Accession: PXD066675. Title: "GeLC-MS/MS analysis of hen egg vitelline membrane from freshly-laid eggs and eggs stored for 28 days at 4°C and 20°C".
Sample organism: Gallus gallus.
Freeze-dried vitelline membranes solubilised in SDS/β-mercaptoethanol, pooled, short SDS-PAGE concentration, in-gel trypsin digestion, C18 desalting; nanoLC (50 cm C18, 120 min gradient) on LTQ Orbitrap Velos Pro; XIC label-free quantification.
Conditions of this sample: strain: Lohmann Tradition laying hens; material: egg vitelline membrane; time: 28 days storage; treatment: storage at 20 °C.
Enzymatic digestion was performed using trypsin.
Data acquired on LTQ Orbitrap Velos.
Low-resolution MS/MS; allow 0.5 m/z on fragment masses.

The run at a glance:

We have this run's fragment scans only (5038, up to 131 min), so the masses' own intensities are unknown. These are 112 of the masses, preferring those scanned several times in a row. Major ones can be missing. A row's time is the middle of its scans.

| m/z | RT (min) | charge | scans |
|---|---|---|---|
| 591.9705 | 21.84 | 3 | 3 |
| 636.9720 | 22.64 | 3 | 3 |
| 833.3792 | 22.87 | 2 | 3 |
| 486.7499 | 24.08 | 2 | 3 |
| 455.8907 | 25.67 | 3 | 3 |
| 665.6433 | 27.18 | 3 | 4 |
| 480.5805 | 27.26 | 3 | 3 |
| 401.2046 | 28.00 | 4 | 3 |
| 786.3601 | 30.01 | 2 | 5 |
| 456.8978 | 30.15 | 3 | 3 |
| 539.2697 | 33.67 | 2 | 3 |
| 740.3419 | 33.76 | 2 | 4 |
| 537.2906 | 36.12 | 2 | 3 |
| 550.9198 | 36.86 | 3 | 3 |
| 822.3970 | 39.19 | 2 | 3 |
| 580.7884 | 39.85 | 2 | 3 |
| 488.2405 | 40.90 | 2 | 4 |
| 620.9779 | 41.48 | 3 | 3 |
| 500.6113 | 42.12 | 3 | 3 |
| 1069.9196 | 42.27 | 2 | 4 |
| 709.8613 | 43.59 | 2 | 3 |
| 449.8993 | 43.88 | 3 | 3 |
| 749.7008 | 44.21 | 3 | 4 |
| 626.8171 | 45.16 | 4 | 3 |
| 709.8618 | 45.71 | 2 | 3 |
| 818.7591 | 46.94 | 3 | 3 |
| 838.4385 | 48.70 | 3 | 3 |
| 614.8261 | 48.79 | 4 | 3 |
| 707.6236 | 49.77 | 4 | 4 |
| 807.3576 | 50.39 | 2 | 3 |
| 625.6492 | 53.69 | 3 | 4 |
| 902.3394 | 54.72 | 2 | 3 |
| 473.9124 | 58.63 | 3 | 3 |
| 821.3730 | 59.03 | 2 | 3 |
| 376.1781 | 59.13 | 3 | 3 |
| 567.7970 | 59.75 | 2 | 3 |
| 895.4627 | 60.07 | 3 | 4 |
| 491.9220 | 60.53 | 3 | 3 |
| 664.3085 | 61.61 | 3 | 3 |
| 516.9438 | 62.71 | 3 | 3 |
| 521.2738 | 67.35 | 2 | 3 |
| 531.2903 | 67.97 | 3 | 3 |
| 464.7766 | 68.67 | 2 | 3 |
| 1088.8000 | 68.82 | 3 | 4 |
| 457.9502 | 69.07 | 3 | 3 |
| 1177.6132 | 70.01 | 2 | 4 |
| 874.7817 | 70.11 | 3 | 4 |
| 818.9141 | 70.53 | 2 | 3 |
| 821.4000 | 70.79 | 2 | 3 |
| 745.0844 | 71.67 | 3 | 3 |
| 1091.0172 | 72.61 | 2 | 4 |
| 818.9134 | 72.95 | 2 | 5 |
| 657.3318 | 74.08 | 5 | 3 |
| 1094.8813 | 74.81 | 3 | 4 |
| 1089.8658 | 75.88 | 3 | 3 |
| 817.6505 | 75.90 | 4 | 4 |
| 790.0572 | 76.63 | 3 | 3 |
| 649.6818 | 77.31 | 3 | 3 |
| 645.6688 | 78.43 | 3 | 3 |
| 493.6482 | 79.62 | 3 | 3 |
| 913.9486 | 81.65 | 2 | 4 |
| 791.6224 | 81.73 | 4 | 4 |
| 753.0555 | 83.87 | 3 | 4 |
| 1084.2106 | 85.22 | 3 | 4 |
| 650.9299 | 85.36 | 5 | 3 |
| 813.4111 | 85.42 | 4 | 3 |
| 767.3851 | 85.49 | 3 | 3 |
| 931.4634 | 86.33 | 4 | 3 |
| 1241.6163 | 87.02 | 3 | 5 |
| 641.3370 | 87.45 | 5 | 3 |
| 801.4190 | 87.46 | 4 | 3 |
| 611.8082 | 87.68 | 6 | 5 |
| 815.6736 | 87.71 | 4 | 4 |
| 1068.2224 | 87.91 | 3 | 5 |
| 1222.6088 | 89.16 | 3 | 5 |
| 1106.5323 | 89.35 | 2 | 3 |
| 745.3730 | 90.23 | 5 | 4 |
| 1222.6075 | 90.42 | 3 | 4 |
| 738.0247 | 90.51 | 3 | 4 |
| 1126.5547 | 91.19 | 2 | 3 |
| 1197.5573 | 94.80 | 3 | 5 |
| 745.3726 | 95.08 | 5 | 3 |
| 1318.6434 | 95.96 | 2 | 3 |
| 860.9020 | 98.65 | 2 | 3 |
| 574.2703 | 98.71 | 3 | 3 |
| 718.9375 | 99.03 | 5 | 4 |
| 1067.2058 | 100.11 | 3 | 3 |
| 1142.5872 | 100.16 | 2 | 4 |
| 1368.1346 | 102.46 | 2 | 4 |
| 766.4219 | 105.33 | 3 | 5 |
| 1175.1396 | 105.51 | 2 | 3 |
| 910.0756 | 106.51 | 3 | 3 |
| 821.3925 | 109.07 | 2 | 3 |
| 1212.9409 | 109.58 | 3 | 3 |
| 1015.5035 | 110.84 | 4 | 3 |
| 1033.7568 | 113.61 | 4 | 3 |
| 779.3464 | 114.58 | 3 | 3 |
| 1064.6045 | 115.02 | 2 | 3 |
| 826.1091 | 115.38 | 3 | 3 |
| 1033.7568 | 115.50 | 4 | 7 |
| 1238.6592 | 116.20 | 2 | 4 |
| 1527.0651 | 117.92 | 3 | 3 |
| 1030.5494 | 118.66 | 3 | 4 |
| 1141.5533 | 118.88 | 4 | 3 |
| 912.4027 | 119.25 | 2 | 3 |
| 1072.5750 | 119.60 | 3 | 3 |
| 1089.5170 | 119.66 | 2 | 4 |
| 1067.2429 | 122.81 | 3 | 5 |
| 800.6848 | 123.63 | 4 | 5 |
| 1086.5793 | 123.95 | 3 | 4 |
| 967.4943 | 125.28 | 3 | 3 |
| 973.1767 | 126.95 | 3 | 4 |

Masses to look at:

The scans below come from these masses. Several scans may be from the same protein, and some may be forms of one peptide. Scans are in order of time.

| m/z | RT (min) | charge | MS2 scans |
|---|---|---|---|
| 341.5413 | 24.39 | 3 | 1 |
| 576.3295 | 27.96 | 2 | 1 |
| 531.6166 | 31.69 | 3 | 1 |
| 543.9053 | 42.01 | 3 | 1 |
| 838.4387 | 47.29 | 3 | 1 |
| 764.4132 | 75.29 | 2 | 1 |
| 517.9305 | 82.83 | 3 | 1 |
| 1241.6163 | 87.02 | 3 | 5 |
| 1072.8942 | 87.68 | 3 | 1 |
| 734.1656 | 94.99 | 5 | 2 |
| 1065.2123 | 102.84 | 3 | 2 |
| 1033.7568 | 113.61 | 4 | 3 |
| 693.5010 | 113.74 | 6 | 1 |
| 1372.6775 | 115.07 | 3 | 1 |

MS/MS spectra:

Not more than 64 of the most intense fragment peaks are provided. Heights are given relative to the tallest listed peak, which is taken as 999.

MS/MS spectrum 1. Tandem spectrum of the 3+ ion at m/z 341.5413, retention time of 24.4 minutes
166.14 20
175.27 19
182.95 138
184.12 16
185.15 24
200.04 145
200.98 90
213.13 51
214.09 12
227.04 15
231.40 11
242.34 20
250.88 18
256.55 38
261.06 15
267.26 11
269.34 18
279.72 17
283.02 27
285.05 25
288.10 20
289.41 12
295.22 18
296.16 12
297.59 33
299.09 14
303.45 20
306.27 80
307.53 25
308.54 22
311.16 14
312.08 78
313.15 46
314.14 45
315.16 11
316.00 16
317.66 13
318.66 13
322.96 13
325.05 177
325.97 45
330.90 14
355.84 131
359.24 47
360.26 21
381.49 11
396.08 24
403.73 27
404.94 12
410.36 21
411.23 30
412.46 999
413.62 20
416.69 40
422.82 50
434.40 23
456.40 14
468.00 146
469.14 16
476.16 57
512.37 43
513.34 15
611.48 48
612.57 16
Call: AQLVVTVHR (0.99)
From: Zona pellucida sperm-binding protein 3 (ZP3, P79762)
Annotation: 412.46 -> y7^2+, 200.04 -> b2, 182.95 -> b2-NH3, 355.84 -> y6^2+, 306.27 -> y5^2+, 312.08 -> y2, 611.48 -> y5, 512.37 -> y4, 411.23 -> y3, 612.57 -> y5 isotope, 513.34 -> y4 isotope

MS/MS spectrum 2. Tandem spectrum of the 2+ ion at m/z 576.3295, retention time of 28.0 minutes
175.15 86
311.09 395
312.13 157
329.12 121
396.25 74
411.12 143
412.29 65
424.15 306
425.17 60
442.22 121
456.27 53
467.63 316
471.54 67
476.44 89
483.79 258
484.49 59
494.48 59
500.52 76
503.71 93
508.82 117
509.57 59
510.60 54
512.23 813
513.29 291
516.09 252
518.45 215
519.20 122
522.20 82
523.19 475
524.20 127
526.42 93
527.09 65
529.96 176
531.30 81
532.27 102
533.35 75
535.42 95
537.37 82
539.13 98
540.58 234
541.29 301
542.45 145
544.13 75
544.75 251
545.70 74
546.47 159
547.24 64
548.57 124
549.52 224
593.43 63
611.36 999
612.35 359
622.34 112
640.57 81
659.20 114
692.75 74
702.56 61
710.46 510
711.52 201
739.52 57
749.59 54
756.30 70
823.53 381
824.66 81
Relative to scan 1, this peptide measures about 129.04 Da heavier. Shared peaks include that scan's y3, y4 and y5. Shifted by that mass: that scan's b2 to 329.12 (b3 here).
Call: EAQLVVTVHR (0.99)
From: Zona pellucida sperm-binding protein 3 (ZP3, P79762)
Annotation: 611.36 -> y5, 512.23 -> y4, 710.46 -> y6, 523.19 -> b5-H2O, 311.09 -> b3-H2O, 823.53 -> y7, 612.35 -> y5 isotope, 424.15 -> b4-H2O, 541.29 -> b5, 513.29 -> y4 isotope, 711.52 -> y6 isotope, 312.13 -> y2 or b3-NH3, 542.45 -> b5 isotope, 411.12 -> y3, 524.20 -> b5-H2O isotope, 329.12 -> b3, 442.22 -> b4, 622.34 -> b6-H2O, 476.44 -> y8^2+, 175.15 -> y1, 824.66 -> y7 isotope, 593.43 -> y5-H2O

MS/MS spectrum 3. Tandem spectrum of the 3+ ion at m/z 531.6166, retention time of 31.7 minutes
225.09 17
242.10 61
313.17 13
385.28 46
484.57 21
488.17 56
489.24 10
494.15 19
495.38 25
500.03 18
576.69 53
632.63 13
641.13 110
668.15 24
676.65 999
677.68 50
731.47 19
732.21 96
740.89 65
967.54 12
Call: IQAEVSTENHVPLR (0.90)
From: Zona pellucida sperm-binding protein 3 (ZP3, P79762)
Annotation: 676.65 -> y12^2+, 641.13 -> y11^2+, 732.21 -> y13-NH3^2+, 242.10 -> b2, 576.69 -> y10^2+, 385.28 -> y3, 484.57 -> y4, 313.17 -> b3

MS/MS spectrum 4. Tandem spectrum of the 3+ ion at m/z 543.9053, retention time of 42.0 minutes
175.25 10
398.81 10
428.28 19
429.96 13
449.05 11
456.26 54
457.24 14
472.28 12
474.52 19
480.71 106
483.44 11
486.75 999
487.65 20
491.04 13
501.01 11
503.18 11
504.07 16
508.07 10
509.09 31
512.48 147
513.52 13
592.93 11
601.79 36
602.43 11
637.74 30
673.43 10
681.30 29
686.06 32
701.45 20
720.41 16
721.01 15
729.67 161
Call: GDPSAW[Oxidation]SWGAEAHSR (0.45) / GDPSAWSW[Oxidation]GAEAHSR (0.15) / GDPSAWSWGAEAH[Oxidation]SR (0.10) / none of these (0.30)
Same sequence; the site is what is uncertain.
From: Zona pellucida sperm-binding protein 3 (ZP3, P79762), if the peptide is right
Annotation (best match): 486.75 -> y13^3+, 729.67 -> y13^2+, 480.71 -> b9^2+, 601.79 -> y10^2+, 637.74 -> y11^2+, 681.30 -> y12^2+

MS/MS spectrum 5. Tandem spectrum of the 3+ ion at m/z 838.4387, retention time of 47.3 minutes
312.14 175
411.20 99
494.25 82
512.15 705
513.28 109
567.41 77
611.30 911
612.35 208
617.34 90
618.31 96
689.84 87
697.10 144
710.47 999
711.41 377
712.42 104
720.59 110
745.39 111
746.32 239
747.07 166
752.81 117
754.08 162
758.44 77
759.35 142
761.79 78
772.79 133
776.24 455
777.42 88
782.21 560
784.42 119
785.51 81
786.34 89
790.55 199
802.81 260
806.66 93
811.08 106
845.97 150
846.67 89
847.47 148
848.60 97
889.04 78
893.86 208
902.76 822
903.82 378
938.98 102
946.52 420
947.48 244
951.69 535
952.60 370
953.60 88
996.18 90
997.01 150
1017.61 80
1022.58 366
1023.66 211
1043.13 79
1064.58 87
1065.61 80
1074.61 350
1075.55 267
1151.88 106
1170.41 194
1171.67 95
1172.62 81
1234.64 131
Call: no peptide assigned

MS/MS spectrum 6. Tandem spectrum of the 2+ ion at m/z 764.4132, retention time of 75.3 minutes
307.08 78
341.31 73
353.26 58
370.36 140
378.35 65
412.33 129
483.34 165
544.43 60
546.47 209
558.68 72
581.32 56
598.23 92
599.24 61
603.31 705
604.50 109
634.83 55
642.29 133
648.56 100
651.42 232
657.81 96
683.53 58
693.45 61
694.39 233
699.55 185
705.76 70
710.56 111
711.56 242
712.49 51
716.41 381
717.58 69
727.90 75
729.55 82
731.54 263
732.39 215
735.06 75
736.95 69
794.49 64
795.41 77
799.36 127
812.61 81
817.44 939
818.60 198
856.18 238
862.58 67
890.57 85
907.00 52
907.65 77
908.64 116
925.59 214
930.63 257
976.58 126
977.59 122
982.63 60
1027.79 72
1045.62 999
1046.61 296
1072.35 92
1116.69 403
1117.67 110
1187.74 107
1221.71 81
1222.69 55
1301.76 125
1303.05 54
Call: LINAADLTLGPAAC[Carbamidomethyl]K (0.99)
From: Zona pellucida sperm-binding protein 3 (ZP3, P79762)
Annotation: 1045.62 -> y10, 817.44 -> y8, 603.31 -> y6, 1116.69 -> y11, 716.41 -> y7, 1046.61 -> y10 isotope, 930.63 -> y9, 711.56 -> b7, 694.39 -> b7-NH3, 651.42 -> y13^2+, 925.59 -> b9, 546.47 -> y5, 818.60 -> y8 isotope, 483.34 -> b5, 412.33 -> b4, 1301.76 -> y13, 908.64 -> b9-NH3, 1117.67 -> y11 isotope, 604.50 -> y6 isotope, 1187.74 -> y12, 1221.71 -> b13, 812.61 -> b8, 307.08 -> y2, 795.41 -> b8-NH3, 907.65 -> b9-H2O, 341.31 -> b3, 717.58 -> y7 isotope, 378.35 -> y3, 794.49 -> b8-H2O, 693.45 -> b7-H2O, 982.63 -> b10, 683.53 -> a7, 581.32 -> b6-NH3, 1222.69 -> b13 isotope, 712.49 -> b7 isotope

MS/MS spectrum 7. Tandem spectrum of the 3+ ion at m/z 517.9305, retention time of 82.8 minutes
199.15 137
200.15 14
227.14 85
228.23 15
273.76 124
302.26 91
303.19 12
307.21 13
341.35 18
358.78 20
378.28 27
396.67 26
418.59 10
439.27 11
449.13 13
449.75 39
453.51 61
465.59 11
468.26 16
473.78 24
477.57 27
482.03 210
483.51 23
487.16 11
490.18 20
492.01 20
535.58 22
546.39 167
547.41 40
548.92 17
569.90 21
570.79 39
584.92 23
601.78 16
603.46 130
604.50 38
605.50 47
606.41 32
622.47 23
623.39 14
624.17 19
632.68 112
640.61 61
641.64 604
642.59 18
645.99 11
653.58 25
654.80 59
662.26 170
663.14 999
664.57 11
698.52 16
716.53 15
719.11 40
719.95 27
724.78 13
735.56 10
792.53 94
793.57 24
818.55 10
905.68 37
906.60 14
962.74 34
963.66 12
Relative to scan 6, the neutral mass is about 23.96 Da heavier. The peaks in common include scan 6's b5, y3, y5 and y6. Shifted by that mass, divided by the ion's charge: that scan's y13^2+ to 663.14.
Call: LINAADLTLGPAAC[Carbamidomethyl]K, carrying an aluminium ion in place of three protons (+23.958 Da) at an undetermined site (0.90)
From: Zona pellucida sperm-binding protein 3 (ZP3, P79762)
Annotation: 663.14 -> y13^2+, 546.39 -> y5, 199.15 -> a2, 603.46 -> y6, 273.76 -> y5^2+, 302.26 -> y6^2+, 227.14 -> b2, 547.41 -> y5 isotope, 570.79 -> y11^2+, 604.50 -> y6 isotope, 378.28 -> y3, 483.51 -> b5, 622.47 -> b6, 535.58 -> y10^2+

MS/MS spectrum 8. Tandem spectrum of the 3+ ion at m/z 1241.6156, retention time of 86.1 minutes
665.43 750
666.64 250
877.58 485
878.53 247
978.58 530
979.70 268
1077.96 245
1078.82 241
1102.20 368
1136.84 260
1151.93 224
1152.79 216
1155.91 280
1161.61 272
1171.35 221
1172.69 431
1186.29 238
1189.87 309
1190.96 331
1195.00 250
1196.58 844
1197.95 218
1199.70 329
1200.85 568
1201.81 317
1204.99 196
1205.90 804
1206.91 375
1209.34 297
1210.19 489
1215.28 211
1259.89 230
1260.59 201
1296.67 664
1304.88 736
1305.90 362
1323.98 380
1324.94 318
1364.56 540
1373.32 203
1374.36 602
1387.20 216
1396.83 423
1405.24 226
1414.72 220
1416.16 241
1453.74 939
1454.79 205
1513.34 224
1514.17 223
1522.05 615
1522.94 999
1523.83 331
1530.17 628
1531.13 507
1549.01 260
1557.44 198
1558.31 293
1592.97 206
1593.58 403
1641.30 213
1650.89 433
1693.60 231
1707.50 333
Call: HSSLNAAHNTVTFAAGLH[Carbamidomethyl]EC[Carbamidomethyl]GSVVQVTPDTLIYR (0.15) / HSSLNAAH[Carbamidomethyl]NTVTFAAGLHEC[Carbamidomethyl]GSVVQVTPDTLIYR (0.10) / HSSLNAAHNTVTFAAGLHE[Carbamidomethyl]C[Carbamidomethyl]GSVVQVTPDTLIYR (0.10) / none of these (0.65)
Same sequence; the site is what is uncertain.
From: Zona pellucida sperm-binding protein 3 (ZP3, P79762), if the peptide is right
Annotation (best match): 1522.94 -> b15, 1205.90 -> y10, 665.43 -> y5, 1304.88 -> y11, 1530.17 -> b29^2+, 1522.05 -> y27^2+, 978.58 -> y8, 1210.19 -> b23^2+, 877.58 -> y7, 1323.98 -> b25^2+, 1206.91 -> y10 isotope, 1305.90 -> y11 isotope, 1523.83 -> b15 isotope, 979.70 -> y8 isotope, 1136.84 -> y20^2+, 878.53 -> y7 isotope, 1693.60 -> b32^2+, 1259.89 -> b24^2+, 1414.72 -> b27-H2O^2+, 1592.97 -> y29^2+, 1373.32 -> b26^2+, 1557.44 -> y28^2+

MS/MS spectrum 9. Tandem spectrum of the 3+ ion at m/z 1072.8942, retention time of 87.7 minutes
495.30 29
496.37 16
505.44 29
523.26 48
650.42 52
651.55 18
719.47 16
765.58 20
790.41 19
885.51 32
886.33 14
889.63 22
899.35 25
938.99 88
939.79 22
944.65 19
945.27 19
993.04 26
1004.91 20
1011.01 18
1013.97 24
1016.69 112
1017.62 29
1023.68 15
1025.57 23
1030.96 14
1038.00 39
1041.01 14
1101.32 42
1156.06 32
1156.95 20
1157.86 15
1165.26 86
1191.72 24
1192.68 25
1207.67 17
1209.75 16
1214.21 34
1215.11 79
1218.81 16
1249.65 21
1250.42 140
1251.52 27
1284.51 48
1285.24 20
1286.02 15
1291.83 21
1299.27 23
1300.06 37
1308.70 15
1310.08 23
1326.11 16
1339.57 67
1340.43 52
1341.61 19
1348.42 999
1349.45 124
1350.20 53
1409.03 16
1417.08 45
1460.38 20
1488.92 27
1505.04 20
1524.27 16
Call: AVAGSHPVAVQC[Propionamide]QEAQLVVTVHRDLFGTGR (0.35) / none of these (0.65)
From: Zona pellucida sperm-binding protein 3 (ZP3, P79762), if the peptide is right
Annotation: 1016.69 -> y28^3+, 938.99 -> y25-NH3^3+ or y25-H2O^3+, 650.42 -> y6, 523.26 -> b6, 1214.21 -> y21^2+, 505.44 -> b6-H2O, 1191.72 -> b12, 1299.27 -> y23^2+, 889.63 -> b10, 1249.65 -> y22^2+, 651.55 -> y6 isotope

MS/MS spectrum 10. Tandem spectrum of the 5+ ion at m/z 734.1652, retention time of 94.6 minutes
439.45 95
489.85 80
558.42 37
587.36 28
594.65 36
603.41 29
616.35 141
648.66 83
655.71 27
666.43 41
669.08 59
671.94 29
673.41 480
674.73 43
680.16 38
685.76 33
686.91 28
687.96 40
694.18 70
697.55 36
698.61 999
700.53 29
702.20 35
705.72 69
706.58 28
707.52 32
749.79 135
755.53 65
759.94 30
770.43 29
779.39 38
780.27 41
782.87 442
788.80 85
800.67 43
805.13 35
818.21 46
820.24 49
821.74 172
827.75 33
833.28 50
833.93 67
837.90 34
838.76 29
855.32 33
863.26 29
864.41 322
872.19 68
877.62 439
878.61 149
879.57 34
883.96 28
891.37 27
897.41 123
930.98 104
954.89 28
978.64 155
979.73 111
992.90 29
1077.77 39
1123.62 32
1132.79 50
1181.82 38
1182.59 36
Call: HSSLNAAHN[Deamidated]TVTFAAGLHEC[Carbamidomethyl]GSVVQVTPDTLIYR (0.20) / HSSLN[Deamidated]AAHNTVTFAAGLHEC[Carbamidomethyl]GSVVQVTPDTLIYR (0.15) / HSSLNAAHNTVTFAAGLHEC[Carbamidomethyl]GSVVQ[Deamidated]VTPDTLIYR (0.10) / none of these (0.55)
Same sequence; the site is what is uncertain.
From: Zona pellucida sperm-binding protein 3 (ZP3, P79762), if the peptide is right
Annotation (best match): 877.62 -> y7, 864.41 -> b25^3+, 821.74 -> b24^3+, 978.64 -> y8, 878.61 -> y7 isotope, 897.41 -> b26^3+, 979.73 -> y8 isotope, 930.98 -> b27^3+, 439.45 -> y7^2+, 788.80 -> b23^3+, 489.85 -> y8^2+

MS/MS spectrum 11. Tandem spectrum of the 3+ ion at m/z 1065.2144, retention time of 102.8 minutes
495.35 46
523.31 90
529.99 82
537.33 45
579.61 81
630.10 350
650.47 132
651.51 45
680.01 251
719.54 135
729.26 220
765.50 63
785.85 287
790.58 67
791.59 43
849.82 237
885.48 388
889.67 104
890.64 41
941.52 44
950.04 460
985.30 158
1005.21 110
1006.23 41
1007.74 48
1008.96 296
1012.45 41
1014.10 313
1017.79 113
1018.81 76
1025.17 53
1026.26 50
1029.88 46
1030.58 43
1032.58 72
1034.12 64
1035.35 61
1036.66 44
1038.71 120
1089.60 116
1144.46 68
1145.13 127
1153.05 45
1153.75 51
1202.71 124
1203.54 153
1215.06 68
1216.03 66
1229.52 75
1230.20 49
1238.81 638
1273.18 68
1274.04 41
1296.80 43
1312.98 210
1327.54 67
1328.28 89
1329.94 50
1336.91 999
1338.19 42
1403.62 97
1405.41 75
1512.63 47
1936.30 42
Call: AVAGSHPVAVQC[Trioxidation]QEAQLVVTVHRDLFGTGR (0.85) / none of these (0.15)
From: Zona pellucida sperm-binding protein 3 (ZP3, P79762)
Annotation: 885.48 -> y16^2+, 630.10 -> y11^2+, 1008.96 -> y28^3+, 785.85 -> y14^2+, 849.82 -> y15^2+, 729.26 -> y13^2+, 985.30 -> y27^3+, 719.54 -> b8, 650.47 -> y6, 1202.71 -> y21^2+, 1017.79 -> b11, 889.67 -> b10, 523.31 -> b6, 529.99 -> y9^2+, 579.61 -> y10^2+, 1018.81 -> b11 isotope, 790.58 -> b9, 765.50 -> y7, 1512.63 -> y28^2+, 495.35 -> a6, 537.33 -> y5, 651.51 -> y6 isotope, 1296.80 -> b13, 791.59 -> b9 isotope, 890.64 -> b10 isotope

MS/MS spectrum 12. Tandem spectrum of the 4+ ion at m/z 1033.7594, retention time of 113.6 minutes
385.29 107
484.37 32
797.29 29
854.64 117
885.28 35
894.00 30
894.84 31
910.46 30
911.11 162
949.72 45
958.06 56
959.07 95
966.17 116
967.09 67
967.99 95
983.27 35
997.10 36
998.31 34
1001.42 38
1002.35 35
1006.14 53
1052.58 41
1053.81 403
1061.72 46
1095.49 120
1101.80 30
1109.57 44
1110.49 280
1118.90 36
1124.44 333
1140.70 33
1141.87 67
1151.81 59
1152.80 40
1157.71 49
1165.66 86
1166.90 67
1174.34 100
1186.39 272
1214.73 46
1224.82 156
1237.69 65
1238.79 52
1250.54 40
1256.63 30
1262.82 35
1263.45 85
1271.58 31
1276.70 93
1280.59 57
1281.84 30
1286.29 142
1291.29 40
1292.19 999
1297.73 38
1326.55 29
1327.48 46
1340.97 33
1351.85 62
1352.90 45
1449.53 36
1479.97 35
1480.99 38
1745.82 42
Call: LM[Oxidation]SDDWSTERPFTGFQLGDILNIQAEVSTENHVPLR (0.90)
From: Zona pellucida sperm-binding protein 3 (ZP3, P79762)
Annotation: 966.17 -> y26^3+, 385.29 -> y3, 1237.69 -> b10, 1351.85 -> y12, 1151.81 -> y10, 1280.59 -> y11, 1238.79 -> b10 isotope, 1327.48 -> b23^2+, 1352.90 -> y12 isotope, 1052.58 -> y9, 1152.80 -> y10 isotope, 1480.99 -> y13 isotope, 1479.97 -> y13, 484.37 -> y4, 894.00 -> b15^2+, 1326.55 -> y24^2+, 797.29 -> y14^2+

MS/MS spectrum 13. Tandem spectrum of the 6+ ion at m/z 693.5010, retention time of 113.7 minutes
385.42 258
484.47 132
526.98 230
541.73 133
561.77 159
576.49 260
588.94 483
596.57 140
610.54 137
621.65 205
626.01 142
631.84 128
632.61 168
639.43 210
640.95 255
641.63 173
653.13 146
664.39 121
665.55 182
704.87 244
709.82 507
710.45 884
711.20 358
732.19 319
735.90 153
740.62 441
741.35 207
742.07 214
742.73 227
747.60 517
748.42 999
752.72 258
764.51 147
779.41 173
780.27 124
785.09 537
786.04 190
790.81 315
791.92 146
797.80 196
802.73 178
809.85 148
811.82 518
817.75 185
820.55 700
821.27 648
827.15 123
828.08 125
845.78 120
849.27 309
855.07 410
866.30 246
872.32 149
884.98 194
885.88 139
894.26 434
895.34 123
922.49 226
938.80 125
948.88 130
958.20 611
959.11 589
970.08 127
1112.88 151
Call: LMSDDWSTERP[Oxidation]FTGFQLGDILNIQAEVSTENHVPLR + an aluminium ion in place of three protons (+23.958 Da) (site open) (0.15) / LM[Oxidation]SDDWSTERPFTGFQLGDILNIQAEVSTENHVPLR with an aluminium ion in place of three protons (+23.958 Da) (unlocalised) (0.15) / LMSDDW[Oxidation]STERPFTGFQLGDILNIQAEVSTENHVPLR + an aluminium ion in place of three protons (+23.958 Da) (site open) (0.10) / none of these (0.60)
Same sequence; the site is what is uncertain.
From: Zona pellucida sperm-binding protein 3 (ZP3, P79762), if the peptide is right
Annotation (best match): 748.42 -> b6 or y20^3+, 710.45 -> y19^3+, 820.55 -> b14^2+, 958.20 -> b16^2+, 894.26 -> b15^2+, 790.81 -> y21^3+, 576.49 -> y10^2+, 385.42 -> y3, 526.98 -> y9^2+, 741.35 -> b12^2+, 484.47 -> y4

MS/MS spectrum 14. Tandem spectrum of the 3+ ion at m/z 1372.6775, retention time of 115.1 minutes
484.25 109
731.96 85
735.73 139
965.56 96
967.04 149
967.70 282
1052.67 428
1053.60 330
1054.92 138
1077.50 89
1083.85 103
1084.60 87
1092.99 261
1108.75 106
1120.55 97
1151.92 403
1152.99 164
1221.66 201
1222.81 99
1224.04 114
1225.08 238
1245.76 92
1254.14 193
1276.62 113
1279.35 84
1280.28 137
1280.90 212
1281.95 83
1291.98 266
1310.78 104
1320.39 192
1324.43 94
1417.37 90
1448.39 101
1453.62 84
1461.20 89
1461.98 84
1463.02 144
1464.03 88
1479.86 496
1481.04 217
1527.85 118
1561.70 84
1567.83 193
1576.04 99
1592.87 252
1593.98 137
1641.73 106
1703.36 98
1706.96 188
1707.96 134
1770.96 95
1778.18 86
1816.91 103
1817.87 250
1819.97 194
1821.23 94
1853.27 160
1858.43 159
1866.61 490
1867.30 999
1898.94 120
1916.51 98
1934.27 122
Relative to scan 12, the neutral mass is about 16.00 Da lighter. Shared peaks include that scan's y4, y9, y10, y11 and y13. Shifted by that mass: scan 12's b10 to 1221.66.
Call: LMSDDWSTERPFTGFQLGDILNIQAEVSTENHVPLR (0.90)
From: Zona pellucida sperm-binding protein 3 (ZP3, P79762)
Annotation: 1479.86 -> y13, 1866.61 -> b33^2+, 1052.67 -> y9, 1151.92 -> y10, 1053.60 -> y9 isotope, 1092.99 -> b19^2+, 1592.87 -> y14, 1481.04 -> y13 isotope, 1280.90 -> y11, 1221.66 -> b10, 1819.97 -> y16, 1706.96 -> y15, 1152.99 -> y10 isotope, 735.73 -> y6, 1593.98 -> y14 isotope, 1707.96 -> y15 isotope, 1898.94 -> b16, 484.25 -> y4, 1641.73 -> y29^2+, 1816.91 -> b32^2+, 1448.39 -> y26^2+, 1222.81 -> b10 isotope, 965.56 -> y8, 1770.96 -> b15, 1778.18 -> y31^2+, 1281.95 -> y11 isotope

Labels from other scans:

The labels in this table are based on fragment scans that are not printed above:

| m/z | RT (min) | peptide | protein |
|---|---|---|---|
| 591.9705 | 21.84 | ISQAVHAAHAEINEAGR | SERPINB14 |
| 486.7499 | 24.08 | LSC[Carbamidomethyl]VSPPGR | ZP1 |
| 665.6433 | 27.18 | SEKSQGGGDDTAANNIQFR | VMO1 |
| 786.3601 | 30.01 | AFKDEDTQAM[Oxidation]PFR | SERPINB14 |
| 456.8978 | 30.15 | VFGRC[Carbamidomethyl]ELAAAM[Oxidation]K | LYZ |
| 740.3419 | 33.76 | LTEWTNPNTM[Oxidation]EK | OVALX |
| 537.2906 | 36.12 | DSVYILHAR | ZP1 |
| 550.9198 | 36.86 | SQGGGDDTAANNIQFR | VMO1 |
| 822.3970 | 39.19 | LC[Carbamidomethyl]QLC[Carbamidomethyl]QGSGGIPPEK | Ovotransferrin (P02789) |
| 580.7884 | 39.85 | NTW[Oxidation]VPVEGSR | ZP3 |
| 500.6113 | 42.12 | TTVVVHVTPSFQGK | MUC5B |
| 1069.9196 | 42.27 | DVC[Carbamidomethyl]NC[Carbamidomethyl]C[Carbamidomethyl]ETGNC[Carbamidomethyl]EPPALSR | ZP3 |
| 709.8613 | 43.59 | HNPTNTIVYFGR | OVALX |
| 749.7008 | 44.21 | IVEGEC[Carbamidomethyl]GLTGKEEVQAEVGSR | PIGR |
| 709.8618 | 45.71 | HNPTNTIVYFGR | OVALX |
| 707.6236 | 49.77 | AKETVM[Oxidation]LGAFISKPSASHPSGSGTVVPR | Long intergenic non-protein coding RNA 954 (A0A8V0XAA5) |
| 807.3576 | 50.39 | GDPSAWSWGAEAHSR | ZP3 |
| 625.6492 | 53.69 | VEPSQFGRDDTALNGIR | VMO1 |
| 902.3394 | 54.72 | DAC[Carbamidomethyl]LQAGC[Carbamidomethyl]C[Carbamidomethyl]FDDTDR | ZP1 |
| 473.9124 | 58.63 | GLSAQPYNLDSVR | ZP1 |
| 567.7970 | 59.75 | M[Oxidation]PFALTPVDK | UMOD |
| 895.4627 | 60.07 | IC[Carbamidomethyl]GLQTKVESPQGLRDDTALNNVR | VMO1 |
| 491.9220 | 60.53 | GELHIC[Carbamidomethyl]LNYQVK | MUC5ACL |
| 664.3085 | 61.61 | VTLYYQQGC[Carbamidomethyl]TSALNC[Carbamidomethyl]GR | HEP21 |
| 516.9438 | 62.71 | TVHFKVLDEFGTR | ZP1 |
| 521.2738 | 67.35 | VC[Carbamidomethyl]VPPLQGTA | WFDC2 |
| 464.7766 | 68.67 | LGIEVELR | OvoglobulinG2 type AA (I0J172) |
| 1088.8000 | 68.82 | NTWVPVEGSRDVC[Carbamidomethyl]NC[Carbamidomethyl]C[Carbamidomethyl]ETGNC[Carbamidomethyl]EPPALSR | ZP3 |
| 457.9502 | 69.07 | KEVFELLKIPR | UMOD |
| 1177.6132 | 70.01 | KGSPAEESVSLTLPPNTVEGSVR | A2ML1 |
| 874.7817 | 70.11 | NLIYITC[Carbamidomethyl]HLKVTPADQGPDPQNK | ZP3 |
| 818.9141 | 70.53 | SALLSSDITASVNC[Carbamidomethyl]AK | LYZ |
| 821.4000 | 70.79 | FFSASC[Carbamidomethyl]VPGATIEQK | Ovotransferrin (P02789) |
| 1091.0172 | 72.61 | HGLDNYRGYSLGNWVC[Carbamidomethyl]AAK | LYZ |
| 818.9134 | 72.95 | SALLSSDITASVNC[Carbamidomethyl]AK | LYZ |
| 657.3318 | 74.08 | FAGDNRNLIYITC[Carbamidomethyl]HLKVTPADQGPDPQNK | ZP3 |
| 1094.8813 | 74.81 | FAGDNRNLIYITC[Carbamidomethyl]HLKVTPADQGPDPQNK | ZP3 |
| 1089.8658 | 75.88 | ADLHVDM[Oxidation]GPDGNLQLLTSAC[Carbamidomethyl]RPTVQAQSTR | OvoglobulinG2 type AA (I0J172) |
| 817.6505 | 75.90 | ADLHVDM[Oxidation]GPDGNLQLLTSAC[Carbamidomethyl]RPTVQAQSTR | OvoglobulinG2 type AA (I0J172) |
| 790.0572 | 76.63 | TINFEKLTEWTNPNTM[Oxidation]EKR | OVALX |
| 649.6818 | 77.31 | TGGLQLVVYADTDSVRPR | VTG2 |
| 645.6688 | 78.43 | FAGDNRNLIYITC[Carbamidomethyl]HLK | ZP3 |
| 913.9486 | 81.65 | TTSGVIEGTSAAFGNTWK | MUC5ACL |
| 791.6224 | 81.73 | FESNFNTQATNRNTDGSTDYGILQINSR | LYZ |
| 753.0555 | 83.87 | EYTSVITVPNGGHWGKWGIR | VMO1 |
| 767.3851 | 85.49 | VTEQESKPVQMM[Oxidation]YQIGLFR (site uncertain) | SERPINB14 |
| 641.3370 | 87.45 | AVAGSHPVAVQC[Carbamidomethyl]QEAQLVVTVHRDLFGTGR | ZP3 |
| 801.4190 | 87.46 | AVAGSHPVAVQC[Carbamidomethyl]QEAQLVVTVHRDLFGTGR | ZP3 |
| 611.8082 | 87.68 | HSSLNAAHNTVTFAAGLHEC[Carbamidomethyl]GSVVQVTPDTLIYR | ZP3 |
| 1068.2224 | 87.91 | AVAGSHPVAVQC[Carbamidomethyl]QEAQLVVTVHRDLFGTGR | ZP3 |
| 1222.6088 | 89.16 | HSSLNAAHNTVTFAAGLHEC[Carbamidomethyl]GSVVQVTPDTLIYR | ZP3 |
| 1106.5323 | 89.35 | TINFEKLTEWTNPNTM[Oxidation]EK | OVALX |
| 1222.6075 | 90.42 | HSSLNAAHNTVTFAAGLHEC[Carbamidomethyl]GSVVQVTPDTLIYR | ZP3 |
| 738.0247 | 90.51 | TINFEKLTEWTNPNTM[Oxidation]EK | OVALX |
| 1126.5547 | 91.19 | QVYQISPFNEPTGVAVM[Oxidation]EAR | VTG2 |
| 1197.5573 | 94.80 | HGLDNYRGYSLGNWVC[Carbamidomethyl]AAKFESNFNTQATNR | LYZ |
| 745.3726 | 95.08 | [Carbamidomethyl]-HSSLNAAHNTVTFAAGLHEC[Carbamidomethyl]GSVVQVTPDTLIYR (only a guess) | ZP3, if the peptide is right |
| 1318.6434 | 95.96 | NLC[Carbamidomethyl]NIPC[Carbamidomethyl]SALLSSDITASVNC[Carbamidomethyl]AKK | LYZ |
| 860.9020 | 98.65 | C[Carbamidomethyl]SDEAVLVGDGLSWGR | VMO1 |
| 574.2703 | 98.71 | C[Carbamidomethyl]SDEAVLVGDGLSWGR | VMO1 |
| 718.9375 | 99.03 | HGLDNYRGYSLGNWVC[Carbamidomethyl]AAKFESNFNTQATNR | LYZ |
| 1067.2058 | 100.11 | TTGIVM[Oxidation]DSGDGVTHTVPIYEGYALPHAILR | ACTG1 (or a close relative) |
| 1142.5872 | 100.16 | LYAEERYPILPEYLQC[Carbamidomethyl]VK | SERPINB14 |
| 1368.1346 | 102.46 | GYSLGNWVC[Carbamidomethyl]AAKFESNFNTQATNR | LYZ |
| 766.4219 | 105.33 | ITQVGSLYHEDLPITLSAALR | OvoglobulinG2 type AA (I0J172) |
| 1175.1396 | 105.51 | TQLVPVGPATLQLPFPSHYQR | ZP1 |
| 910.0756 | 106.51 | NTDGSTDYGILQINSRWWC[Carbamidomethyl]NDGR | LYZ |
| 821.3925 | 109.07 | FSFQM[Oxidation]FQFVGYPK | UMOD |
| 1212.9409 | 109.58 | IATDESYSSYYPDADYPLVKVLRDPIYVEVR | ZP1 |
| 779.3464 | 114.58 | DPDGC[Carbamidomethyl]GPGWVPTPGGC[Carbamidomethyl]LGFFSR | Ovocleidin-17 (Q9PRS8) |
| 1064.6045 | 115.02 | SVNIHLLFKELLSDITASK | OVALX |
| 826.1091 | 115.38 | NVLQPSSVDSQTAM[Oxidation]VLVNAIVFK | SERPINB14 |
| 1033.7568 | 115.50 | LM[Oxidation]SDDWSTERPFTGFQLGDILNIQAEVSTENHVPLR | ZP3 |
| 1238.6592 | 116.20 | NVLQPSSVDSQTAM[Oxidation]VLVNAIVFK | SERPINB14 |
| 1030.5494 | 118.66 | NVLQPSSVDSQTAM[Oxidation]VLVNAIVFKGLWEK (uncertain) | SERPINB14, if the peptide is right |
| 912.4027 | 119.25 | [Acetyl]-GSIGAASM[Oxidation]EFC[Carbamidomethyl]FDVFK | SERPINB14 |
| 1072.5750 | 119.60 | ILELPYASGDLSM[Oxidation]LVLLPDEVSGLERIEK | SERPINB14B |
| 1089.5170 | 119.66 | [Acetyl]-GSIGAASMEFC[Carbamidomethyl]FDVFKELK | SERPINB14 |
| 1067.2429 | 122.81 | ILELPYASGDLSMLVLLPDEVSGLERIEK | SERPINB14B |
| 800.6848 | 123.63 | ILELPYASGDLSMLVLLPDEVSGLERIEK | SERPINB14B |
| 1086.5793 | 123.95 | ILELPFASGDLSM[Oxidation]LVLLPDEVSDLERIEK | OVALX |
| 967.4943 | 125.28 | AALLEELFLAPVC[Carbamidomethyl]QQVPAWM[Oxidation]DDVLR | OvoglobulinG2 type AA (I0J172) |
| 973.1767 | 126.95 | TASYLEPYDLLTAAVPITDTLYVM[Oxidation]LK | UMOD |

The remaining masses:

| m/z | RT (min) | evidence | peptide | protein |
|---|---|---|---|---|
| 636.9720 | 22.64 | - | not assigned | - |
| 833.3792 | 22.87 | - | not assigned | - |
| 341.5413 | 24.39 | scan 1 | AQLVVTVHR | ZP3 |
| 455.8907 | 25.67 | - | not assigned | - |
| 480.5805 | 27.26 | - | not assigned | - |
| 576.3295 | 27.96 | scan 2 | EAQLVVTVHR | ZP3 |
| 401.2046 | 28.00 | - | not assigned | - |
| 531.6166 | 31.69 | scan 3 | IQAEVSTENHVPLR | ZP3 |
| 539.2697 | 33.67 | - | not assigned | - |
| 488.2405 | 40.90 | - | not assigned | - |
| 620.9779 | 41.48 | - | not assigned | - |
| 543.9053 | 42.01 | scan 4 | GDPSAW[Oxidation]SWGAEAHSR (only a guess) | ZP3, if the peptide is right |
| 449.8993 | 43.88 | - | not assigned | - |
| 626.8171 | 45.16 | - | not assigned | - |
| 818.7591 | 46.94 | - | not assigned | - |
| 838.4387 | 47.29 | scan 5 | not assigned | - |
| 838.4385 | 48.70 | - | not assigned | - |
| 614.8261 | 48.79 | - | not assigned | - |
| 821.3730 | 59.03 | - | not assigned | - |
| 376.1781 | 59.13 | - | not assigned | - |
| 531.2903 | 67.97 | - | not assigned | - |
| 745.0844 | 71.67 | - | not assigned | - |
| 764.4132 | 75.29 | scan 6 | LINAADLTLGPAAC[Carbamidomethyl]K | ZP3 |
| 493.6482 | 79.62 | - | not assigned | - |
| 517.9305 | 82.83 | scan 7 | LINAADLTLGPAAC[Carbamidomethyl]K plus an aluminium ion in place of three protons (+23.958 Da), site not determined | ZP3 |
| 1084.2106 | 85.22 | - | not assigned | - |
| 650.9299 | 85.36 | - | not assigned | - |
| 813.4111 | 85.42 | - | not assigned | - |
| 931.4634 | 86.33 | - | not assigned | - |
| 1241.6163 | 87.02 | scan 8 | HSSLNAAHNTVTFAAGLH[Carbamidomethyl]EC[Carbamidomethyl]GSVVQVTPDTLIYR (only a guess) | ZP3, if the peptide is right |
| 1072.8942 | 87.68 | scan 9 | AVAGSHPVAVQC[Propionamide]QEAQLVVTVHRDLFGTGR (only a guess) | ZP3, if the peptide is right |
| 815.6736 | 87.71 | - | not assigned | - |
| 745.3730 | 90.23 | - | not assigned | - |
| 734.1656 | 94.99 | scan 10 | HSSLNAAHN[Deamidated]TVTFAAGLHEC[Carbamidomethyl]GSVVQVTPDTLIYR (only a guess) | ZP3, if the peptide is right |
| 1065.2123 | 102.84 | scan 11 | AVAGSHPVAVQC[Trioxidation]QEAQLVVTVHRDLFGTGR | ZP3 |
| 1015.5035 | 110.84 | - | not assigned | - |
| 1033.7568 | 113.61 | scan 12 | LM[Oxidation]SDDWSTERPFTGFQLGDILNIQAEVSTENHVPLR | ZP3 |
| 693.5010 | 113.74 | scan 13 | LMSDDWSTERP[Oxidation]FTGFQLGDILNIQAEVSTENHVPLR + an aluminium ion in place of three protons (+23.958 Da) (site open) (only a guess) | ZP3, if the peptide is right |
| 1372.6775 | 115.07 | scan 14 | LMSDDWSTERPFTGFQLGDILNIQAEVSTENHVPLR | ZP3 |
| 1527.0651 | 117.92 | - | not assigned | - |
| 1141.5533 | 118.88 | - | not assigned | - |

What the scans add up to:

- Scans 1, 2, 3, 6, 7, 11, 12 and 14: 6 peptides of Zona pellucida sperm-binding protein 3 (ZP3, P79762). These scans cover residues 47-91 and 188-223 of its 437 residues. Scans 4, 8, 9, 10 and 13 may belong here too.